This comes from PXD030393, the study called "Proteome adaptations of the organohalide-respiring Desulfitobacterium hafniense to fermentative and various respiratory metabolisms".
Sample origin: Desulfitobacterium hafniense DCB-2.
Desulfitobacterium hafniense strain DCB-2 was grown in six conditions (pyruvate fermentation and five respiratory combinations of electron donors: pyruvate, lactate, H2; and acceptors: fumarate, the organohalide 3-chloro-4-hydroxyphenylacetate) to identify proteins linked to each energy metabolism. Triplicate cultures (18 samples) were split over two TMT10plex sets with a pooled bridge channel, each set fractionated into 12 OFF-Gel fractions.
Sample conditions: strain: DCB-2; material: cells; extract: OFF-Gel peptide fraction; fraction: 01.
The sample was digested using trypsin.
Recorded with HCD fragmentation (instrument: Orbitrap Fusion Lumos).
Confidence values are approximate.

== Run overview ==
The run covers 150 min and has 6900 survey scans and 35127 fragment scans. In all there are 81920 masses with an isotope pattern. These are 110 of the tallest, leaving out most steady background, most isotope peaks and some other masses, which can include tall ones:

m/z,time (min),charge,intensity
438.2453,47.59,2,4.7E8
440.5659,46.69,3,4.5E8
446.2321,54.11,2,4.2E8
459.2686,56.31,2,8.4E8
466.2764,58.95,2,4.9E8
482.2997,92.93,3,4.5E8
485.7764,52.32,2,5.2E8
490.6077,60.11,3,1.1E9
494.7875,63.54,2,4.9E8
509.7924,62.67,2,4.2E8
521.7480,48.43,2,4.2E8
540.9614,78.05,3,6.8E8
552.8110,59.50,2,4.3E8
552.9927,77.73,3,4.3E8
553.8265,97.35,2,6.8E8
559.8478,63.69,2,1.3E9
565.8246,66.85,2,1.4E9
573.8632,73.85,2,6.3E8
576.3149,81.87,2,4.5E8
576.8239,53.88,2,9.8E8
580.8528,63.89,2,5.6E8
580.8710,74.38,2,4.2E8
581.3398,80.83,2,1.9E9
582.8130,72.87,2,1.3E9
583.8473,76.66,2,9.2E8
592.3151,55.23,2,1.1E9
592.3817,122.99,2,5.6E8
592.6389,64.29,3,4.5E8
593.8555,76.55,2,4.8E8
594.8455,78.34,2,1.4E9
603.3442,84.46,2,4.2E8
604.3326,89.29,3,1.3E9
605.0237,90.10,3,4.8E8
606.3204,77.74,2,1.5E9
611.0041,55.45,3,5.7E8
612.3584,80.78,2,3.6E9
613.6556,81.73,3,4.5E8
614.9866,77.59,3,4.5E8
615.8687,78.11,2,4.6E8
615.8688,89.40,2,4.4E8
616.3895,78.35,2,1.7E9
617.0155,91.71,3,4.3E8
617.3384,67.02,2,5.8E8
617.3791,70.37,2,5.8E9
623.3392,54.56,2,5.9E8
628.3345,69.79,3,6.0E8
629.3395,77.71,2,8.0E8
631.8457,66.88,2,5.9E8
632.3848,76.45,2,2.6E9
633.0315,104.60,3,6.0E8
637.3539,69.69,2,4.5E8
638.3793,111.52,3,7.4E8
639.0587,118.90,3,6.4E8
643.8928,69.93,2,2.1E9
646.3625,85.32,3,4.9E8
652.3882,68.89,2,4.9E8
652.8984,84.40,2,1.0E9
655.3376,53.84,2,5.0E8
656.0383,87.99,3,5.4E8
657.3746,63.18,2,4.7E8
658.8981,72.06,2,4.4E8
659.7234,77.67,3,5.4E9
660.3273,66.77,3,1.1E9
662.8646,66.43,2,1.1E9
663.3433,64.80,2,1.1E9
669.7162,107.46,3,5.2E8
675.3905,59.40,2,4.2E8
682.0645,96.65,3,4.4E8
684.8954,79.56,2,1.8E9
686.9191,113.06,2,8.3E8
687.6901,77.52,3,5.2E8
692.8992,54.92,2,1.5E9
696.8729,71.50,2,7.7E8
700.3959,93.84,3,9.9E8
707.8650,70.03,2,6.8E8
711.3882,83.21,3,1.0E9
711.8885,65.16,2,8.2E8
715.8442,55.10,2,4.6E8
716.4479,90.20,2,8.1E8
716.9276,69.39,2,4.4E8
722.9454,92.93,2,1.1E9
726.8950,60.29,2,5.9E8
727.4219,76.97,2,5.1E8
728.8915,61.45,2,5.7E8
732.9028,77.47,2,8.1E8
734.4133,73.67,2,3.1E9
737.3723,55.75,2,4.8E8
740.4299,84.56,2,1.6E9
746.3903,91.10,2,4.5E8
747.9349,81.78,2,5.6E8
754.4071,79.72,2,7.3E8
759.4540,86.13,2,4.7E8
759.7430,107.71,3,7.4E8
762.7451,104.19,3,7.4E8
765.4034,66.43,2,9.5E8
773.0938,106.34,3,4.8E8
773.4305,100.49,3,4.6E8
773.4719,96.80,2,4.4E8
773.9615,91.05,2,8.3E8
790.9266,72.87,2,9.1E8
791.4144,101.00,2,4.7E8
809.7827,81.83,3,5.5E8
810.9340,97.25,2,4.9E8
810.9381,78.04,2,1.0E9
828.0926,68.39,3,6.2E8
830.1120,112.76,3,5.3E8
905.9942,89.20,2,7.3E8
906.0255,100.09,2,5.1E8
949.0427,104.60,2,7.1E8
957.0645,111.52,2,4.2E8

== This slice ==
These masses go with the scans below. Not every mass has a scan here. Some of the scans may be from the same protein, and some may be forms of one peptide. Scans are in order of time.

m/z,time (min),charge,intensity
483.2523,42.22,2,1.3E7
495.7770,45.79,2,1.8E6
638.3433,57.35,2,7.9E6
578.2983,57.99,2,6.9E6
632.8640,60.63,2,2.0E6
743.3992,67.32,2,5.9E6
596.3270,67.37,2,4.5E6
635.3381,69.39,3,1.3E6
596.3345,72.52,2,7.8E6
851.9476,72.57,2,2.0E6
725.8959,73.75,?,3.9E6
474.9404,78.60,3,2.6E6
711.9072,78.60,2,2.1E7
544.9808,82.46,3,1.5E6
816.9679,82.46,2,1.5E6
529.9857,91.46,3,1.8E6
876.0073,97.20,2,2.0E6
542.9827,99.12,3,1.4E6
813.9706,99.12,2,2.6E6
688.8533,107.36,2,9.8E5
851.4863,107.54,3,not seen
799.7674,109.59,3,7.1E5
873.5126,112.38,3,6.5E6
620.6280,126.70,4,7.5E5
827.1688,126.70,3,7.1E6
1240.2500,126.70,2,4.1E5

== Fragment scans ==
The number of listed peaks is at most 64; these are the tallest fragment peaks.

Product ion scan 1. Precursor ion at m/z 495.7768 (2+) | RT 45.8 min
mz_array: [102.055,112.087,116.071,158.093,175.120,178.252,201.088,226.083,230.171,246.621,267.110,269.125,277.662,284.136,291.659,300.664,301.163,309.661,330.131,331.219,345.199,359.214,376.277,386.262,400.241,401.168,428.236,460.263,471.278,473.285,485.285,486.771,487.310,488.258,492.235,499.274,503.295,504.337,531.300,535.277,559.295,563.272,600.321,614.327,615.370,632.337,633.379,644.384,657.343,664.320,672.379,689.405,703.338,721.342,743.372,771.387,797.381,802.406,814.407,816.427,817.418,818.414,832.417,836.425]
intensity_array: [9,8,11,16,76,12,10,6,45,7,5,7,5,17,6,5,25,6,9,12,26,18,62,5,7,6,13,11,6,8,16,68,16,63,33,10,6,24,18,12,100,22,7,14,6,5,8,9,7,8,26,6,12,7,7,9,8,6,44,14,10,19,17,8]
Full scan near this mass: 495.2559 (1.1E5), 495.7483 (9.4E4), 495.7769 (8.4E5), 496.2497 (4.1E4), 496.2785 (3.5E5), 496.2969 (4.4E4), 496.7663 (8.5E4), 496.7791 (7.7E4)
Rank 1: [+229.1629]-EEGGTIR
P(correct): 30%
Other contenders: none of these - 70%
Fragment assignments: 175.120: y1; 486.771: p-H2O++; 488.258: b2; 230.171: whole tag; 359.214: b1; 485.285: y5-H2O; 158.093: y1-NH3; 614.327: y6-H2O; 816.427: b6; 331.219: a1; 460.263: a2; 102.055: Imm-E; 112.087: Imm-R-NH3; 503.295: y5; 632.337: y6

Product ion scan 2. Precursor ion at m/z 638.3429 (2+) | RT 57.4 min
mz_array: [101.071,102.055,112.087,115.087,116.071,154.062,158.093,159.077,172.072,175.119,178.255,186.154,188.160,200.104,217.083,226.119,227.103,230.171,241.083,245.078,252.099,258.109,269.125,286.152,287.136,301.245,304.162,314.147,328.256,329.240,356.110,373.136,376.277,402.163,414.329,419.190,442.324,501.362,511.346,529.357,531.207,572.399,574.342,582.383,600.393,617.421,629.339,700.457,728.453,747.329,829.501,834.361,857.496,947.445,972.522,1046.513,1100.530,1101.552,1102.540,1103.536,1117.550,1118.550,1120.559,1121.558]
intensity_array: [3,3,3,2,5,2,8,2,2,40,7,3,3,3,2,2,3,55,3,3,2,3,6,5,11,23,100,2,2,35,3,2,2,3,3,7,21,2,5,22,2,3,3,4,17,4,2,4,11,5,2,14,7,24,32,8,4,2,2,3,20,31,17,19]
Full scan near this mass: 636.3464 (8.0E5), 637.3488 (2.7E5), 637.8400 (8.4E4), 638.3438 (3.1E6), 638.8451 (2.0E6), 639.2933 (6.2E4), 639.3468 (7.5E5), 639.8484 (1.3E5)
Rank 1: [+229.1629]-VISAQEDER
P(correct): 99%
Fragment assignments: 304.162: y2; 230.171: whole tag; 175.119: y1; 329.240: b1; 972.522: b7; 947.445: y8; 301.245: a1; 529.357: b3; 442.324: b2; 600.393: b4; 834.361: y7; 728.453: b5; 287.136: y2-NH3; 158.093: y1-NH3; 419.190: y3; 857.496: b6; 286.152: y2-H2O; 511.346: b3-H2O; 747.329: y6; 582.383: b4-H2O; 700.457: a5; 414.329: a2; 245.078: int. ED; 101.071: Imm-Q; 572.399: a4; 200.104: int. AQ; 112.087: Imm-R-NH3; 102.055: Imm-E; 402.163: y3-NH3; 258.109: int. QE; 217.083: int. ED-CO; 829.501: a6; 373.136: int. QED; 531.207: y4-NH3; 629.339: p-H2O++; 501.362: a3; 159.077: int. SA

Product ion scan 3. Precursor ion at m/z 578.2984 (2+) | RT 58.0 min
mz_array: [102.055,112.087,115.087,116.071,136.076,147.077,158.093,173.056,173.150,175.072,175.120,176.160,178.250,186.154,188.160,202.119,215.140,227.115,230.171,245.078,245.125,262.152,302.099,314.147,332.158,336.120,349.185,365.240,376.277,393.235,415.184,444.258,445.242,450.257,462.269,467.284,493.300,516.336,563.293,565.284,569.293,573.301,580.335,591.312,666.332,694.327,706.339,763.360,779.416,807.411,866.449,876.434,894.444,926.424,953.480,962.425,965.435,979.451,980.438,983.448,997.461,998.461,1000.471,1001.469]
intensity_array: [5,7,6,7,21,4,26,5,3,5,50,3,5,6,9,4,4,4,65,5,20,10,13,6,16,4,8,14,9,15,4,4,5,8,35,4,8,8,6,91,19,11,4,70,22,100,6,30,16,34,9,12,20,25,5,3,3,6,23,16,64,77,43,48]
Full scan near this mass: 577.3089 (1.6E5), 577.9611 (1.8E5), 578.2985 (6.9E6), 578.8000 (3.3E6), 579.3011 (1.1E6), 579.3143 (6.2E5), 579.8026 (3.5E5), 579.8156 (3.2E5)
Rank 1: [+229.1629]-YGDELSSR
P(correct): 99%
Fragment assignments: 694.327: b4; 565.284: b3; 591.312: y5; 230.171: whole tag; 175.120: y1; 462.269: y4; 807.411: b5; 763.360: y7; 158.093: y1-NH3; 666.332: a4; 136.076: Imm-Y; 894.444: b6; 245.125: y2-NH3; 569.293: p-H2O++; 779.416: a5; 332.158: y3-NH3; 393.235: b1; 365.240: a1; 302.099: int. GDE; 876.434: b6-H2O; 573.301: y5-H2O; 262.152: y2; 866.449: a6; 349.185: y3; 450.257: b2; 112.087: Imm-R-NH3; 706.339: y6; 445.242: y4-NH3; 245.078: int. DE; 173.056: int. GD; 175.072: int. SS; 102.055: Imm-E; 147.077: int. SS-CO; 444.258: y4-H2O; 415.184: int. GDEL

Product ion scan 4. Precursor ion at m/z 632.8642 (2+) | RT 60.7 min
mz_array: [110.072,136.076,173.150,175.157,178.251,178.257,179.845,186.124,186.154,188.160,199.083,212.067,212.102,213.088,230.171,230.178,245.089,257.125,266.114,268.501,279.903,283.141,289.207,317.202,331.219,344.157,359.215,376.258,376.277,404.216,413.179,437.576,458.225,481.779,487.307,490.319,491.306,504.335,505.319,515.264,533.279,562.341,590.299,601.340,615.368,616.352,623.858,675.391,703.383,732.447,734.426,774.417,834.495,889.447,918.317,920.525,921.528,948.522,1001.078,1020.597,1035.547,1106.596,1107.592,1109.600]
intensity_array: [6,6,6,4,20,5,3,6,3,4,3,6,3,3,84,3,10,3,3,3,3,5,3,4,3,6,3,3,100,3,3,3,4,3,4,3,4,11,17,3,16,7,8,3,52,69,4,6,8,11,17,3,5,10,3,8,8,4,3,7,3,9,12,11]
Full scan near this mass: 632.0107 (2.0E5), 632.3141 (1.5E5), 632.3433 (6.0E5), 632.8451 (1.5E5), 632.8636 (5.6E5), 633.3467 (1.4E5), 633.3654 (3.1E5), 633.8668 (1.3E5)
Rank 1: unassigned

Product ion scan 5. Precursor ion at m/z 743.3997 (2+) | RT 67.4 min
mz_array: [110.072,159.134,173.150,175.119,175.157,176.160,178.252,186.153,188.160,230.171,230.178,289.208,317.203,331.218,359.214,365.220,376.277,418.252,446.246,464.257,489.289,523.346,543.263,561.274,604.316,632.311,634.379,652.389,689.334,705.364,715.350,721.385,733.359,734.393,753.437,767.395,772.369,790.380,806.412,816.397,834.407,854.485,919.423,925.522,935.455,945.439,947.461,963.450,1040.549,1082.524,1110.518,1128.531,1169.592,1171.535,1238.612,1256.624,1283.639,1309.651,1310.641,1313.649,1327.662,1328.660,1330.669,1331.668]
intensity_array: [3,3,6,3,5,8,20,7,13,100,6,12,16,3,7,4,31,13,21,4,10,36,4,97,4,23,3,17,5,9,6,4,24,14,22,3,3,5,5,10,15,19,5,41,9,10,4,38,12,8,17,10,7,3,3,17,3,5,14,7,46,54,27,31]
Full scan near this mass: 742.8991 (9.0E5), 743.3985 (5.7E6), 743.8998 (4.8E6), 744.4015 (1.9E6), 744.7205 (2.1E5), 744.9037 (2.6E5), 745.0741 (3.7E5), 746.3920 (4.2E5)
Rank 1: [+229.1629]-SEDATTEFK[+229.1629]
P(correct): 99%
Fragment assignments: 230.171: whole tag; 561.274: b3; 925.522: y6; 963.450: b7; 523.346: y2; 376.277: y1; 733.359: b5; 632.311: b4; 753.437: y4; 446.246: b2; 854.485: y5; 652.389: y3; 1110.518: b8; 317.203: b1; 834.407: b6; 734.393: p-H2O++; 418.252: a2; 289.208: a1; 1040.549: y7; 816.397: b6-H2O; 945.439: b7-H2O; 935.455: a7; 705.364: a5; 1082.524: a8; 1169.592: y8; 715.350: b5-H2O; 806.412: a6; 604.316: a4; 543.263: b3-H2O; 634.379: y3-H2O

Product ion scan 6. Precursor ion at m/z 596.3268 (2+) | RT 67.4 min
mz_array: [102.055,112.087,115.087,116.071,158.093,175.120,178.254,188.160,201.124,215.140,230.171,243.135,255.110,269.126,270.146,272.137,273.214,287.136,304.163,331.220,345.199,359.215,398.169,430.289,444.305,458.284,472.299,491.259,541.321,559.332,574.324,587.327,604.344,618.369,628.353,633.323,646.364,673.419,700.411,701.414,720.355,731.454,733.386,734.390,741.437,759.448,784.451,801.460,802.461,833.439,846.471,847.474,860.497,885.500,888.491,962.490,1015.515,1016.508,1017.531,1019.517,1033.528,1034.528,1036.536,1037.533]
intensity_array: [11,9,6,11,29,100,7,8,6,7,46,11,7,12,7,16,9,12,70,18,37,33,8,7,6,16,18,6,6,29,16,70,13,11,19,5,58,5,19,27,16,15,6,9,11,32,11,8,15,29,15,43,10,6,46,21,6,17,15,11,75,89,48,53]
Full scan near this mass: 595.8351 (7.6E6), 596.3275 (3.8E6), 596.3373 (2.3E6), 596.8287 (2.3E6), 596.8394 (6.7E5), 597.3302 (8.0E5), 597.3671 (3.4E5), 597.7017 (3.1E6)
Rank 1: [+229.1629]-ELSSLEER
P(correct): 99%
Fragment assignments: 175.120: y1; 304.163: y2; 587.327: p-H2O++; 646.364: b4; 230.171: whole tag; 888.491: b6; 359.215: b1; 759.448: b5; 559.332: b3; 833.439: y7; 158.093: y1-NH3; 628.353: b4-H2O; 331.220: a1; 472.299: b2; 720.355: y6; 1017.531: b7; 731.454: a5; 287.136: y2-NH3; 243.135: int. LE; 741.437: b5-H2O; 618.369: a4; 102.055: Imm-E; 860.497: a6; 112.087: Imm-R-NH3; 215.140: int. LE-CO; 201.124: int. LS; 444.305: a2; 541.321: b3-H2O; 633.323: y5
Another precursor seems to contribute: [+229.1629]-DIEITTNR (2+, m/z 595.84): 458.284: b2; 491.259: y4; 604.344: y5; 700.411: b4; 733.386: y6; 801.460: b5; 846.471: y7

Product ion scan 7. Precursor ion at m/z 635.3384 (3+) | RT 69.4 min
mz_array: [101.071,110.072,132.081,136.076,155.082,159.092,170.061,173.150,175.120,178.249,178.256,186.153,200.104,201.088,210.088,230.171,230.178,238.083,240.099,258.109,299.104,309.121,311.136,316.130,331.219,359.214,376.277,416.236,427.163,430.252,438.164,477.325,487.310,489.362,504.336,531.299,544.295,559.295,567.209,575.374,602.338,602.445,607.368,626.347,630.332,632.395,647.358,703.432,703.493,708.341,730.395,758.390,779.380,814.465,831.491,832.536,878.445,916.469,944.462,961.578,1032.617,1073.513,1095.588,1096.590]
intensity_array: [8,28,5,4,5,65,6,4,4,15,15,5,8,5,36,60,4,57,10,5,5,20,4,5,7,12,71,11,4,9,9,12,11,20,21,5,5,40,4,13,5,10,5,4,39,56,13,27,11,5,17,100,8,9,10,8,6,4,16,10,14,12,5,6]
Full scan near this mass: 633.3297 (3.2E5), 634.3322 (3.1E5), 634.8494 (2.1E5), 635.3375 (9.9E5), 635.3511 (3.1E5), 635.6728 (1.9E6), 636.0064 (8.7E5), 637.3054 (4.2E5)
Rank 1: [+229.1629]-EAEAQWEQAGAQK[+229.1629]
P(correct): 99%
Fragment assignments: 758.390: b5; 376.277: y1; 159.092: Imm-W; 230.171: whole tag; 632.395: y4; 559.295: b3; 630.332: b4; 703.432: y5; 504.336: y2; 730.395: a5; 944.462: b6; 575.374: y3; 359.214: b1; 1073.513: b7; 487.310: y2-NH3; 240.099: int. EQ-H2O; 831.491: y6; 814.465: y6-NH3; 430.252: b2; 200.104: int. AQ; 101.071: Imm-Q; 331.219: a1; 316.130: int. WE; 602.338: a4; 201.088: int. AE; 531.299: a3; 258.109: int. EQ

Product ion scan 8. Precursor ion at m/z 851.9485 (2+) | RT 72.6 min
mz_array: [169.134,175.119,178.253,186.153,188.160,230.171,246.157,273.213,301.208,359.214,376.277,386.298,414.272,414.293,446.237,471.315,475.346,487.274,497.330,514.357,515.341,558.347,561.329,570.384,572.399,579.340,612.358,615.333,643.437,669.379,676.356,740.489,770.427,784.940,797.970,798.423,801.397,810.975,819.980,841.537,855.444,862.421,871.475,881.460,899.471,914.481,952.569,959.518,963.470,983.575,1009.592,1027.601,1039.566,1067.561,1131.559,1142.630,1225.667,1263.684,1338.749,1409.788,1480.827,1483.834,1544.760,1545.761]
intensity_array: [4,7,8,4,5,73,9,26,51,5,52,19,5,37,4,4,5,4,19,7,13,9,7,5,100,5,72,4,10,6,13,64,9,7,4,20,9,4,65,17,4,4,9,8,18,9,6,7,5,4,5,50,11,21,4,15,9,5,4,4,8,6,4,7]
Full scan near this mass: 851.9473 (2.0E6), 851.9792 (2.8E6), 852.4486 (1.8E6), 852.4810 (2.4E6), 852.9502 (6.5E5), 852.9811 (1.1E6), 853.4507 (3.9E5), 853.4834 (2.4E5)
Rank 1: [+229.1629]-EQQEGLLTEAEAR
P(correct): 90%
Fragment assignments: 230.171: whole tag; 914.481: b6; 801.397: b5; 246.157: y2; 175.119: y1; 959.518: y9; 359.214: b1; 487.274: b2; 446.237: y4; 615.333: b3

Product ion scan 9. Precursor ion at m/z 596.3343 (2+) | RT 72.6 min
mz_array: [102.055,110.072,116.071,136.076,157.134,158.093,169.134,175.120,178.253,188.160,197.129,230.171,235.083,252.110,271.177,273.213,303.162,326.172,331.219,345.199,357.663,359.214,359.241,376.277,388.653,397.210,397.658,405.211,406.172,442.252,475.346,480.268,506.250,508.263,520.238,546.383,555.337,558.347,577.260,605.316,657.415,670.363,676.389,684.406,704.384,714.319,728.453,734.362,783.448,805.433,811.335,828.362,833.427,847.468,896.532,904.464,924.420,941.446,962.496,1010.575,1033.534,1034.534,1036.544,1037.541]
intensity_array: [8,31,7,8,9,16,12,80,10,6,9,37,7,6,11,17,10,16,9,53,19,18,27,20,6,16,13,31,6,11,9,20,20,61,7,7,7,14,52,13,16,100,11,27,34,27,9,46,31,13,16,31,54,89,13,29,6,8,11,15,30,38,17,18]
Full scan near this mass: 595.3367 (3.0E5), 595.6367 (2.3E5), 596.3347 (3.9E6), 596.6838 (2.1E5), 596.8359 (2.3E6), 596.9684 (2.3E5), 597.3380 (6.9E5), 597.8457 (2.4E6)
Rank 1: [+229.1629]-DYPVEAIR
P(correct): 99%
Fragment assignments: 847.468: y7; 175.120: y1; 508.263: b2; 833.427: b5; 345.199: b1; 230.171: whole tag; 704.384: b4; 904.464: b6; 684.406: y6; 359.241: y3; 480.268: a2; 397.210: int. PVEA; 326.172: int. PVE; 158.093: y1-NH3; 605.316: b3; 805.433: a5; 676.389: a4; 271.177: y2-NH3; 102.055: Imm-E; 136.076: Imm-Y
Another precursor seems to contribute: [+229.1629]-EM[+15.9949]LDLLNHGDTER (3+, m/z 596.63): 405.211: y3; 506.250: b2; 520.238: y4; 577.260: y5; 714.319: y6; 734.362: b4; 828.362: y7; 941.446: y8

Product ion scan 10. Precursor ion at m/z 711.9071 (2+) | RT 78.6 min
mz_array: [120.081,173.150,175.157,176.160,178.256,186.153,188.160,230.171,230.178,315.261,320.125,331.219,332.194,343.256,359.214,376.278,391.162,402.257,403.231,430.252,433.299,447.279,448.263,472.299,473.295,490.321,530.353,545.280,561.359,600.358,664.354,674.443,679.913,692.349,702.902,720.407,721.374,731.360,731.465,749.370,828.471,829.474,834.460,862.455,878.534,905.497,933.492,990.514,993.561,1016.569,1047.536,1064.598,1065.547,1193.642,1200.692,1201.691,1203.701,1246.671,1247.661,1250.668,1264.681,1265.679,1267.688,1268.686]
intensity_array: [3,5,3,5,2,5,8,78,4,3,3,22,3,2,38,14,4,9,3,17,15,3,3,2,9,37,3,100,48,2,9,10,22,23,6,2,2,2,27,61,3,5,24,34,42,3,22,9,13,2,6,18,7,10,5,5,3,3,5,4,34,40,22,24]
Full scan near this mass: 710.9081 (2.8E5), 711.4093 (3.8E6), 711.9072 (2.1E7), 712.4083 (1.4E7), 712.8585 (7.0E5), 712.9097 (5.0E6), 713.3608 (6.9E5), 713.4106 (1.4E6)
Rank 1: [+229.1629]-EADFGIAGGK[+229.1629]
P(correct): 99%
Fragment assignments: 545.280: b3; 230.171: whole tag; 749.370: b5; 561.359: y4; 878.534: y7; 359.214: b1; 490.321: y3; 862.455: b6; 731.465: y6; 834.460: a6; 692.349: b4; 331.219: a1; 933.492: b7; 1064.598: y9; 430.252: b2; 433.299: y2; 376.278: y1; 993.561: y8; 674.443: y5; 402.257: a2; 664.354: a4; 990.514: b8; 473.295: y3-NH3; 1047.536: b9; 702.902: p-H2O++; 391.162: int. ADFG; 120.081: Imm-F; 320.125: int. DFG; 905.497: a7; 731.360: b5-H2O; 721.374: a5

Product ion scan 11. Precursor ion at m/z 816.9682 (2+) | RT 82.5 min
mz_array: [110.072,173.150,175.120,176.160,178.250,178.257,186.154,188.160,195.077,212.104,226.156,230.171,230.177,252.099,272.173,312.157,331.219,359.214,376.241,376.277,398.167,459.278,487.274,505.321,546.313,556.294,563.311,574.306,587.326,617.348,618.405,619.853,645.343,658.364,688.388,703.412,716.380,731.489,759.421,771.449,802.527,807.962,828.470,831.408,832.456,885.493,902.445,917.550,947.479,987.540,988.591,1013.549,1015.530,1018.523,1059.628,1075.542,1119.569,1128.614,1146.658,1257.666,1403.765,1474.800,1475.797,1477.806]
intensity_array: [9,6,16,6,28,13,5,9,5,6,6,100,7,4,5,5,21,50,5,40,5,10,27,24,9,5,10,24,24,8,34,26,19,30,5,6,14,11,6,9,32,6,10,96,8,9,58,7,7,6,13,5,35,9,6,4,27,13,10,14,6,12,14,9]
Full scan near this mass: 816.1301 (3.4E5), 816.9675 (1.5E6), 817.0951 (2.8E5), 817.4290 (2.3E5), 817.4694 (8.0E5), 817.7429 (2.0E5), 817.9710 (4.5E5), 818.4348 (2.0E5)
Rank 1: [+229.1629]-EQSAADAILEK[+229.1629]
P(correct): 99%
Fragment assignments: 230.171: whole tag; 831.408: b6; 902.445: b7; 359.214: b1; 376.277: y1; 1015.530: b8; 618.405: y3; 802.527: y5; 487.274: b2; 505.321: y2; 574.306: b3; 331.219: a1; 645.343: b4; 716.380: b5; 1257.666: b10; 988.591: y7; 1128.614: b9; 731.489: y4; 1146.658: y9; 459.278: y6++; 546.313: a3; 617.348: a4; 917.550: y6; 807.962: p-H2O++; 1059.628: y8; 987.540: a8; 688.388: a5; 556.294: b3-H2O

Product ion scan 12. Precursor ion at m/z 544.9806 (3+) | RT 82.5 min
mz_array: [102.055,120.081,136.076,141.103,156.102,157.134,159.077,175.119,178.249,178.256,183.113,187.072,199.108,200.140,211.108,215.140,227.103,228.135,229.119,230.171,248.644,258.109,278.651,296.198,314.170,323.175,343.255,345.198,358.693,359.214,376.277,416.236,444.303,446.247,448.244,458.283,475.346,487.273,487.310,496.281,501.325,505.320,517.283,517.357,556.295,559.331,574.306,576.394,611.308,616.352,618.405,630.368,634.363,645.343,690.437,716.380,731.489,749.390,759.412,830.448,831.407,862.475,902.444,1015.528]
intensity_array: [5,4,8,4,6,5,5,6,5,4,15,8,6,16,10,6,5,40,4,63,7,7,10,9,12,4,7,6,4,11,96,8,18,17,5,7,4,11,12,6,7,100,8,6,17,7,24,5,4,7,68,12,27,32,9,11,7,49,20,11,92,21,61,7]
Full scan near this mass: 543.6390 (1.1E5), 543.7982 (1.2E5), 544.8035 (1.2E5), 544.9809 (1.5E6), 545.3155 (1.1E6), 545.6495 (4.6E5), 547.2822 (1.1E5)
The same neutral mass as scan 11, at another charge and at about the same time. Shared peaks include scan 11's b5, b6, b7, b8, y1, y2, y3 and y4.
Rank 1: [+229.1629]-EQSAADAILEK[+229.1629]
P(correct): 99%
Fragment assignments: 505.320: y2; 376.277: y1; 831.407: b6; 618.405: y3; 230.171: whole tag; 902.444: b7; 645.343: b4; 574.306: b3; 556.295: b3-H2O; 487.310: y2-H2O; 359.214: b1; 716.380: b5; 487.273: b2; 187.072: int. AD; 1015.528: b8; 731.489: y4; 258.109: int. AAD; 159.077: int. SA; 102.055: Imm-E

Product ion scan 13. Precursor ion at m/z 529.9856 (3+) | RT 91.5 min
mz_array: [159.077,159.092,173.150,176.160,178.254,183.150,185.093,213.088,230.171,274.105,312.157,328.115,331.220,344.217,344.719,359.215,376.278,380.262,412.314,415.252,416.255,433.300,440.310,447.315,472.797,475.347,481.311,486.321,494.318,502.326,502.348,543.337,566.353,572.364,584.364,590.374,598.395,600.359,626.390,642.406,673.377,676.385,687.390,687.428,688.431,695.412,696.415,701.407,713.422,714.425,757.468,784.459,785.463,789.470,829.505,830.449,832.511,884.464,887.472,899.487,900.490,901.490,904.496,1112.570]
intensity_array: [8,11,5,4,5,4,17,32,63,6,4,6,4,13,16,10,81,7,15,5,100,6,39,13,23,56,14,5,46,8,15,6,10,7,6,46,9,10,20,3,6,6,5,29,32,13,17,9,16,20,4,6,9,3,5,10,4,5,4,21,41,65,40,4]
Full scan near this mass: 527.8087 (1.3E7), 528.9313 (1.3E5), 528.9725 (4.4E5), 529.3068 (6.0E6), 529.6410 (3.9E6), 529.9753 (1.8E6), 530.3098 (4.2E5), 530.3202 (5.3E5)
Rank 1: [+229.1629]-EALVEELQAK[+229.1629]
P(correct): 60%
Other contenders: none of these - 40%
Fragment assignments: 376.278: y1; 230.171: whole tag; 900.490: b6; 447.315: y2; 359.215: b1; 543.337: b3; 331.220: a1; 642.406: b4

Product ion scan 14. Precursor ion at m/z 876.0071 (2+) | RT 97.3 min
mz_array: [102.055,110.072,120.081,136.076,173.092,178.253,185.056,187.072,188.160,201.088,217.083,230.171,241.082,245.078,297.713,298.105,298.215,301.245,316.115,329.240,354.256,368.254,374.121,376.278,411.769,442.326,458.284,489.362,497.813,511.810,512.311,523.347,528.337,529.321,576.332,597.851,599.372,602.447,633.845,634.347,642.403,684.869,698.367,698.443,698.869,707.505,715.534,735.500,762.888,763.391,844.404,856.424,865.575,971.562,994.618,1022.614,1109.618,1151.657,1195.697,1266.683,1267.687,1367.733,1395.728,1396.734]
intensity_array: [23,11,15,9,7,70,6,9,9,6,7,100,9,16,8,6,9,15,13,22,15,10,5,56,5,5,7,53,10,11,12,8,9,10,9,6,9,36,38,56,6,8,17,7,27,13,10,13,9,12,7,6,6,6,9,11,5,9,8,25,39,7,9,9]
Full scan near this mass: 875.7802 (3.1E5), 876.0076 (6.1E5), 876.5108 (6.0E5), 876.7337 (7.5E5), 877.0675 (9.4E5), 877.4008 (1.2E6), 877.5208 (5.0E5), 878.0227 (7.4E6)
Rank 1: [+229.1629]-VEALTIDQEFK[+229.1629]
P(correct): 90%
Fragment assignments: 230.171: whole tag; 376.278: y1; 102.055: Imm-E; 329.240: b1; 301.245: a1; 120.081: Imm-F; 529.321: b3; 523.347: y2; 458.284: b2; 642.403: b4; 971.562: b7; 1109.618: y7

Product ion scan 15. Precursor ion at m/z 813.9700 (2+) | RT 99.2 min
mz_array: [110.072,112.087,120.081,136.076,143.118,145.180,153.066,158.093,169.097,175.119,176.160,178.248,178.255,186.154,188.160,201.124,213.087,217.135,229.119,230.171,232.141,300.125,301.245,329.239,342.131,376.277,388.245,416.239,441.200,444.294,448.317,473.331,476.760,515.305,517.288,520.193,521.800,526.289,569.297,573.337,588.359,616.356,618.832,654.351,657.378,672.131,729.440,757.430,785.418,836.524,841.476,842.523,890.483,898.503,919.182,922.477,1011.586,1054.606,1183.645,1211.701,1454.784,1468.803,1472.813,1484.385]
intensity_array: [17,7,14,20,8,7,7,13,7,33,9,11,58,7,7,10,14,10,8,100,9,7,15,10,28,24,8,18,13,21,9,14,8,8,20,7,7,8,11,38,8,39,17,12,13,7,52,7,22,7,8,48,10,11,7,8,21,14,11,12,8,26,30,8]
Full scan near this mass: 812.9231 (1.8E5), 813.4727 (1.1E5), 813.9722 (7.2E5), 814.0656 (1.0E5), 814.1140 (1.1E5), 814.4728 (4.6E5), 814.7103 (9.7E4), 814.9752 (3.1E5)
Rank 1: [+229.1629]-GETVLLPDEVLGR
P(correct): 99%
Fragment assignments: 230.171: whole tag; 729.440: b5; 842.523: b6; 616.356: b4; 573.337: y5; 175.119: y1; 342.131: int. PDE; 785.418: y7; 444.294: y4; 1011.586: y9; 517.288: b3; 416.239: b2; 1054.606: b8; 158.093: y1-NH3; 441.200: int. PDEV; 1211.701: y11; 1183.645: b9; 898.503: y8; 232.141: y2; 388.245: a2; 588.359: a4; 112.087: Imm-R-NH3

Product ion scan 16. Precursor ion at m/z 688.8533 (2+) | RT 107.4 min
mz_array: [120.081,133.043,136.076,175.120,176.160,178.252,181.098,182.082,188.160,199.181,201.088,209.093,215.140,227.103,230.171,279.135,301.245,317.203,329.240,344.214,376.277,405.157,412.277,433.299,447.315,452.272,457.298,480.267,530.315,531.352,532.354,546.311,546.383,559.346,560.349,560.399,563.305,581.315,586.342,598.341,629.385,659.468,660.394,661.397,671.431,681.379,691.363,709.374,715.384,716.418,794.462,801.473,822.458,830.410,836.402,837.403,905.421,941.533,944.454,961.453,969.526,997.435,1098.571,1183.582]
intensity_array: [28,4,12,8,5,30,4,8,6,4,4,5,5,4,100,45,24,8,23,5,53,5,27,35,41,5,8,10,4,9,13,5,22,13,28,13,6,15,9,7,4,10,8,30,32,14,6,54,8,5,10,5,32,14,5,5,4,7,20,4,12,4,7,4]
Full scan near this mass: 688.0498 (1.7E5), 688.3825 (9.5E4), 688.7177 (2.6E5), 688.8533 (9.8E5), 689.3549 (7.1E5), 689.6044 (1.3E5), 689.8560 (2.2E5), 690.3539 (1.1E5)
Rank 1: [+229.1629]-SYTQLFEPY
P(correct): 99%
Fragment assignments: 230.171: whole tag; 709.374: b4; 279.135: y2; 822.458: b5; 120.081: Imm-F; 581.315: b3; 681.379: a4; 136.076: Imm-Y; 969.526: b6; 480.267: b2; 794.462: a5; 317.203: b1; 182.082: y1; 941.533: a6; 1098.571: b7; 691.363: b4-H2O; 563.305: b3-H2O; 452.272: a2

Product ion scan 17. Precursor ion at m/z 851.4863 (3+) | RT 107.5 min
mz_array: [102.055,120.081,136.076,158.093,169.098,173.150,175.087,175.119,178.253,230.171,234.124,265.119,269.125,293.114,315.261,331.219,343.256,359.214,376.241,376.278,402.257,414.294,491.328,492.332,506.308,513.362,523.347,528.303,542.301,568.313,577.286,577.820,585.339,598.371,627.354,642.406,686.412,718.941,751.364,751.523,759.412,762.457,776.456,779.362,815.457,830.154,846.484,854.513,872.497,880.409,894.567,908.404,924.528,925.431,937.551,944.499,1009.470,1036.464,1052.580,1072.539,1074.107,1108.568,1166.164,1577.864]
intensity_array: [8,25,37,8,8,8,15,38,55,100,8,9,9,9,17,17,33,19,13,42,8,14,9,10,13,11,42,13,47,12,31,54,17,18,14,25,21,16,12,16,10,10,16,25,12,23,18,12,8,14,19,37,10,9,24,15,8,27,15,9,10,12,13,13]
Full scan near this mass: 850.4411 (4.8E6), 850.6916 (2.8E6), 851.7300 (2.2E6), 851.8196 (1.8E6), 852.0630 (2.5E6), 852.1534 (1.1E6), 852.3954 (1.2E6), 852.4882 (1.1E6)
Rank 1: [+229.1629]-IAVELRPTVLDDM[+15.9949]GLVPAIER
P(correct): 90%
Fragment assignments: 230.171: whole tag; 175.119: y1; 343.256: b1; 642.406: b4; 937.551: y9-CH4SO; 830.154: p-CH4SO+++; 894.567: b6-NH3; 585.339: y5; 315.261: a1; 718.941: b11++; 776.456: b12++; 1052.580: y10-CH4SO; 414.294: b2; 1577.864: y15-CH4SO; 854.513: y8; 568.313: y5-NH3; 513.362: b3; 102.055: Imm-E; 158.093: y1-NH3

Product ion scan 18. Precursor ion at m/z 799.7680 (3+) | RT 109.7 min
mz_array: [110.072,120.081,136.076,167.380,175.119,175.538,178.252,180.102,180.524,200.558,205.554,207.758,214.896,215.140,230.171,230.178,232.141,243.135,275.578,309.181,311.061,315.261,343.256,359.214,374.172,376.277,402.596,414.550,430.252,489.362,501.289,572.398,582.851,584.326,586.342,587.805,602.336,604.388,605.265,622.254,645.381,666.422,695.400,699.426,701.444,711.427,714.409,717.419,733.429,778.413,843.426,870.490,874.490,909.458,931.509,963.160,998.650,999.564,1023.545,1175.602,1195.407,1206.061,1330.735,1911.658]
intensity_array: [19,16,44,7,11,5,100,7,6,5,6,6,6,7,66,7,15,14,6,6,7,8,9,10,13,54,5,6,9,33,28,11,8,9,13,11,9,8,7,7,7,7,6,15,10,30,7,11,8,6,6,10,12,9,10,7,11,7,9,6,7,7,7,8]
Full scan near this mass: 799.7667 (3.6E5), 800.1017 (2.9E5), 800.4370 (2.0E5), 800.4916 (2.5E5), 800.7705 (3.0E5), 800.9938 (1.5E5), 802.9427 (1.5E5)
Rank 1: [+229.1629]-EAAPLYGNELM[+15.9949]VVEM[+15.9949]LK[+229.1629]
P(correct): 95%
Fragment assignments: 230.171: whole tag; 376.277: y1; 136.076: Imm-Y; 489.362: y2; 711.427: b5; 501.289: b3; 874.490: b6; 572.398: y3-CH4SO; 931.509: b7; 701.444: y4-CH4SO; 359.214: b1; 430.252: b2

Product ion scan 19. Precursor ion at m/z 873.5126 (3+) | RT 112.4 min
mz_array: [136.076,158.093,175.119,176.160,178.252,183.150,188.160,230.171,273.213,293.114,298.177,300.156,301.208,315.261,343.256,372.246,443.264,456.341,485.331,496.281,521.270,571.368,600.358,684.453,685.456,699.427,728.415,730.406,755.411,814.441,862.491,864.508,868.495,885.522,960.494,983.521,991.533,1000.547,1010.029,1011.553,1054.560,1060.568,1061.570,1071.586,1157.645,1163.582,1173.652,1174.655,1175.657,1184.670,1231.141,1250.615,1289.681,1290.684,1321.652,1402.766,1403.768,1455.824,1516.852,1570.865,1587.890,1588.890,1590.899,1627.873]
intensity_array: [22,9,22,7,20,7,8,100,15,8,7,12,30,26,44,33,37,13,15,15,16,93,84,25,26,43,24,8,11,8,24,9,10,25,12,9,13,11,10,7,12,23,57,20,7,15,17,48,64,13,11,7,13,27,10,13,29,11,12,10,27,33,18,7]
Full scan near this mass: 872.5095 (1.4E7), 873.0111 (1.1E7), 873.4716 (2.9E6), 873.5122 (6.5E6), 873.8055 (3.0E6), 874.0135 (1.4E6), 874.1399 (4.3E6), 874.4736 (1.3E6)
Rank 1: unidentified
A peptide near this m/z would explain some peaks: [+229.1629]-LIDIPISLESTGTR (2+, m/z 872.51): 175.119: y1; 456.341: b2; 521.270: y5; 571.368: b3; 684.453: b4; 1060.568: y10; 1173.652: y11

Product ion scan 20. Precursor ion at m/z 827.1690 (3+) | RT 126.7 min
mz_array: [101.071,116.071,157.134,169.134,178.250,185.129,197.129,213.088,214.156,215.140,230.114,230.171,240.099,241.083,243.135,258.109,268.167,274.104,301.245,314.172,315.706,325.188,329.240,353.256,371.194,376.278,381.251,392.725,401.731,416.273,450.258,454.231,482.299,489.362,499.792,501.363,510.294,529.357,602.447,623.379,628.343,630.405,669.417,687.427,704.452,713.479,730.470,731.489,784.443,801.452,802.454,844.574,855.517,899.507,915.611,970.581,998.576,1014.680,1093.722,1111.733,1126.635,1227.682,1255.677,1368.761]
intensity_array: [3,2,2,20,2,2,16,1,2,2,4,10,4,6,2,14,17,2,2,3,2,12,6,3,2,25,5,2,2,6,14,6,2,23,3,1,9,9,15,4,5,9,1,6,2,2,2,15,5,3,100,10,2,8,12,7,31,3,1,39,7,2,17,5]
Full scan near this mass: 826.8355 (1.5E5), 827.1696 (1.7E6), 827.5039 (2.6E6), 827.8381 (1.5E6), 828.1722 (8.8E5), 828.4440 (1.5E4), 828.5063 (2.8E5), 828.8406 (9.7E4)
Rank 1: [+229.1629]-VSLTGDPVQEIPVALEILK[+229.1629]
P(correct): 99%
Fragment assignments: 802.454: b6; 1111.733: y8; 998.576: b8; 376.278: y1; 489.362: y2; 169.134: int. PV-CO; 268.167: int. PVA; 1255.677: b10; 197.129: int. PV; 602.447: y3; 731.489: y4; 258.109: int. QE; 915.611: y6; 325.188: int. PVQ; 230.171: whole tag; 844.574: y5; 529.357: b3; 630.405: b4; 510.294: int. PVALE; 899.507: b7; 970.581: a8; 1126.635: b9; 687.427: b5; 416.273: b2; 454.231: int. PVQE; 329.240: b1; 784.443: b6-H2O; 1368.761: b11; 381.251: int. IPVA; 623.379: int. PVALEI; 240.099: int. QE-H2O; 230.114: int. QE-CO; 314.172: int. ALE; 101.071: Imm-Q; 1014.680: y7; 1227.682: a10; 274.104: int. TGD; 243.135: int. EI; 301.245: a1; 157.134: int. AL-CO; 215.140: int. LT; 371.194: int. QEI; 185.129: int. AL; 713.479: y4-H2O; 501.363: a3; 213.088: int. DP; 1093.722: y8-H2O; 669.417: b5-H2O

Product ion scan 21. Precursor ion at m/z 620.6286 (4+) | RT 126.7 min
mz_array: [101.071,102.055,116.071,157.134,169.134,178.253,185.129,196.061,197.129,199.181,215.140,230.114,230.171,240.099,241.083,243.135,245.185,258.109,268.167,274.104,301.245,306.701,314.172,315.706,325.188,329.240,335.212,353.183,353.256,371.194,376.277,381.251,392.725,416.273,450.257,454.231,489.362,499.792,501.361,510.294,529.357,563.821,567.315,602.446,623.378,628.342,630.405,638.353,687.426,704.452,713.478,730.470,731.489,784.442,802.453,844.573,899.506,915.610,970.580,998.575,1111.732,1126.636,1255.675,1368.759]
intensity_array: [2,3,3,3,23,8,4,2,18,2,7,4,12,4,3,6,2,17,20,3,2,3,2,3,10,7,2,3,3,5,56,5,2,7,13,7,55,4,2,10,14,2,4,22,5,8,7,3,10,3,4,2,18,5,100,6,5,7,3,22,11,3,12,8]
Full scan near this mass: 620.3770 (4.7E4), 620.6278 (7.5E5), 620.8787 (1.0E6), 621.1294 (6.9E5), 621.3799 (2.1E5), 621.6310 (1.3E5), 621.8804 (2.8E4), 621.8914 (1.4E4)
The same neutral mass as scan 20, in a different charge state and at about the same time. The peaks in common include that scan's b11, y1, y2, y3, y4, y5, y6 and y8.
Rank 1: [+229.1629]-VSLTGDPVQEIPVALEILK[+229.1629]
P(correct): 99%
Fragment assignments: 802.453: b6; 376.277: y1; 489.362: y2; 169.134: int. PV-CO; 602.446: y3; 998.575: b8; 268.167: int. PVA; 197.129: int. PV; 731.489: y4; 258.109: int. QE; 529.357: b3; 230.171: whole tag; 1255.675: b10; 1111.732: y8; 325.188: int. PVQ; 687.426: b5; 510.294: int. PVALE; 1368.759: b11; 416.273: b2; 215.140: int. LT; 630.405: b4; 915.610: y6; 329.240: b1; 454.231: int. PVQE; 243.135: int. EI; 844.573: y5; 784.442: b6-H2O; 381.251: int. IPVA; 899.506: b7; 371.194: int. QEI; 623.378: int. PVALEI; 567.315: int. PVQEI; 185.129: int. AL; 240.099: int. QE-H2O; 230.114: int. QE-CO; 713.478: y4-H2O; 157.134: int. AL-CO; 970.580: a8; 353.183: int. QEI-H2O; 274.104: int. TGD; 1126.636: b9; 102.055: Imm-E; 245.185: y2++; 314.172: int. ALE; 501.361: a3; 101.071: Imm-Q; 301.245: a1

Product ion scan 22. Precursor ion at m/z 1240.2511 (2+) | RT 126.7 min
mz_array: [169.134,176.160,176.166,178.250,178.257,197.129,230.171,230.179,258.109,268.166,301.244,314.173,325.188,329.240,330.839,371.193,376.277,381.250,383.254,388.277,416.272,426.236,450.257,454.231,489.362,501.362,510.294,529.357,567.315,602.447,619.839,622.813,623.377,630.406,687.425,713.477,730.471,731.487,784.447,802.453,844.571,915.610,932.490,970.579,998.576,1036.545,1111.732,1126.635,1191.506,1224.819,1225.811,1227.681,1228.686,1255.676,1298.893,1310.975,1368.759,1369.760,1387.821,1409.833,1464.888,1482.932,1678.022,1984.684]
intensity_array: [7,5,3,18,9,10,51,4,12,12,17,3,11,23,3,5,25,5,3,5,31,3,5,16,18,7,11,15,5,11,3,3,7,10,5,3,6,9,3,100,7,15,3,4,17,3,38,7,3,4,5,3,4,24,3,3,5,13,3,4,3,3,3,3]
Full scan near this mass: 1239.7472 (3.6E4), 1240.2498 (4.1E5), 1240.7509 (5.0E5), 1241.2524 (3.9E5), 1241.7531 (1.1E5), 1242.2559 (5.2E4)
Same neutral mass as scan 21, in a different charge state and at about the same time. The peaks in common include scan 21's b11, y1, y2, y3, y4, y5, y6 and y8.
Rank 1: [+229.1629]-VSLTGDPVQEIPVALEILK[+229.1629]
P(correct): 99%
Fragment assignments: 802.453: b6; 230.171: whole tag; 1111.732: y8; 416.272: b2; 376.277: y1; 1255.676: b10; 329.240: b1; 489.362: y2; 301.244: a1; 998.576: b8; 454.231: int. PVQE; 529.357: b3; 915.610: y6; 258.109: int. QE; 268.166: int. PVA; 602.447: y3; 325.188: int. PVQ; 510.294: int. PVALE; 630.406: b4; 197.129: int. PV; 731.487: y4; 169.134: int. PV-CO; 623.377: int. PVALEI; 501.362: a3; 844.571: y5; 1126.635: b9; 1368.759: b11; 381.250: int. IPVA; 567.315: int. PVQEI; 388.277: a2; 687.425: b5; 371.193: int. QEI; 1228.686: a10 isotope; 1224.819: y9; 970.579: a8; 784.447: b6-H2O; 1227.681: a10; 713.477: y4-H2O; 1464.888: y11-NH3; 314.173: int. ALE

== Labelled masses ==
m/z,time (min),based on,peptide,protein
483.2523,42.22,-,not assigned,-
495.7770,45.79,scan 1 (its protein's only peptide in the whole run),[+229.1629]-EEGGTIR (only a guess),"Stage 0 sporulation protein A homolog (B8FP92), if the peptide is right (rests on one peptide)"
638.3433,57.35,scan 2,[+229.1629]-VISAQEDER,histidine kinase (B8G173)
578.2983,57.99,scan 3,[+229.1629]-YGDELSSR,Nuclease SbcCD subunit C (B8FW38)
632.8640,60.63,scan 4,not assigned,-
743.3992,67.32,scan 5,[+229.1629]-SEDATTEFK[+229.1629],Putative transcriptional regulator (B8FXU7)
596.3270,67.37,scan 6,[+229.1629]-ELSSLEER,Nuclease SbcCD subunit C (B8FW38)
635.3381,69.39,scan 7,[+229.1629]-EAEAQWEQAGAQK[+229.1629],Nuclease SbcCD subunit C (B8FW38)
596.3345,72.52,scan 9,[+229.1629]-DYPVEAIR,Putative transcriptional regulator (B8FXU7)
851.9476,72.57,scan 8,[+229.1629]-EQQEGLLTEAEAR,Methyl-accepting chemotaxis sensory transducer with Cache sensor (B8FY42)
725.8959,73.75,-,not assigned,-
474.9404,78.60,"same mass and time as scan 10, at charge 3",[+229.1629]-EADFGIAGGK[+229.1629],ispG
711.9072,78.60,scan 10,[+229.1629]-EADFGIAGGK[+229.1629],ispG
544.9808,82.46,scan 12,[+229.1629]-EQSAADAILEK[+229.1629],Nuclease SbcCD subunit C (B8FW38)
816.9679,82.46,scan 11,[+229.1629]-EQSAADAILEK[+229.1629],Nuclease SbcCD subunit C (B8FW38)
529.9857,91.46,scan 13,[+229.1629]-EALVEELQAK[+229.1629] (uncertain),"histidine kinase (B8G173), if the peptide is right"
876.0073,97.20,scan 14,[+229.1629]-VEALTIDQEFK[+229.1629],Nuclease SbcCD subunit C (B8FW38)
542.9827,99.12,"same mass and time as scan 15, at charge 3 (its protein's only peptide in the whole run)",[+229.1629]-GETVLLPDEVLGR,"Transcriptional regulator, Crp/Fnr family (B8FVW5) (rests on one peptide)"
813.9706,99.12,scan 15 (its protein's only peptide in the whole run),[+229.1629]-GETVLLPDEVLGR,"Transcriptional regulator, Crp/Fnr family (B8FVW5) (rests on one peptide)"
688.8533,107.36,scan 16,[+229.1629]-SYTQLFEPY,Methyl-accepting chemotaxis sensory transducer with Cache sensor (B8FY42)
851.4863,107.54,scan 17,[+229.1629]-IAVELRPTVLDDM[+15.9949]GLVPAIER,histidine kinase (B8G173)
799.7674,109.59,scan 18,[+229.1629]-EAAPLYGNELM[+15.9949]VVEM[+15.9949]LK[+229.1629],Putative transcriptional regulator (B8FXU7)
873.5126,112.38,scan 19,not assigned,-
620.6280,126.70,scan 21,[+229.1629]-VSLTGDPVQEIPVALEILK[+229.1629],ispG
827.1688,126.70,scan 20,[+229.1629]-VSLTGDPVQEIPVALEILK[+229.1629],ispG
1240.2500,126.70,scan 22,[+229.1629]-VSLTGDPVQEIPVALEILK[+229.1629],ispG

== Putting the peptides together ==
- Scans 2 and 17: 2 peptides of histidine kinase (Dhaf_1231, B8G173). These scans cover residues 272-280 and 335-355 of its 482 residues. Scan 13 may belong here too.
- Scans 3, 6, 7, 11, 12 and 14: 5 peptides of Nuclease SbcCD subunit C (Dhaf_0760, B8FW38). These scans cover residues 177-184, 220-227, 325-337, 348-358 and 410-420 of its 1165 residues.
- Scans 5, 9 and 18: 3 peptides of Putative transcriptional regulator (Dhaf_4703, B8FXU7). These scans cover residues 4-12, 250-257 and 369-385 of its 433 residues.
- Scans 8 and 16: 2 peptides of Methyl-accepting chemotaxis sensory transducer with Cache sensor (Dhaf_0078, B8FY42). These scans cover residues 71-83 and 167-175 of its 588 residues.
- Scans 10, 20, 21 and 22: 2 peptides of 4-hydroxy-3-methylbut-2-en-1-yl diphosphate synthase (flavodoxin) (ispG, B8FR29). These scans cover residues 232-250 and 312-321 of its 364 residues.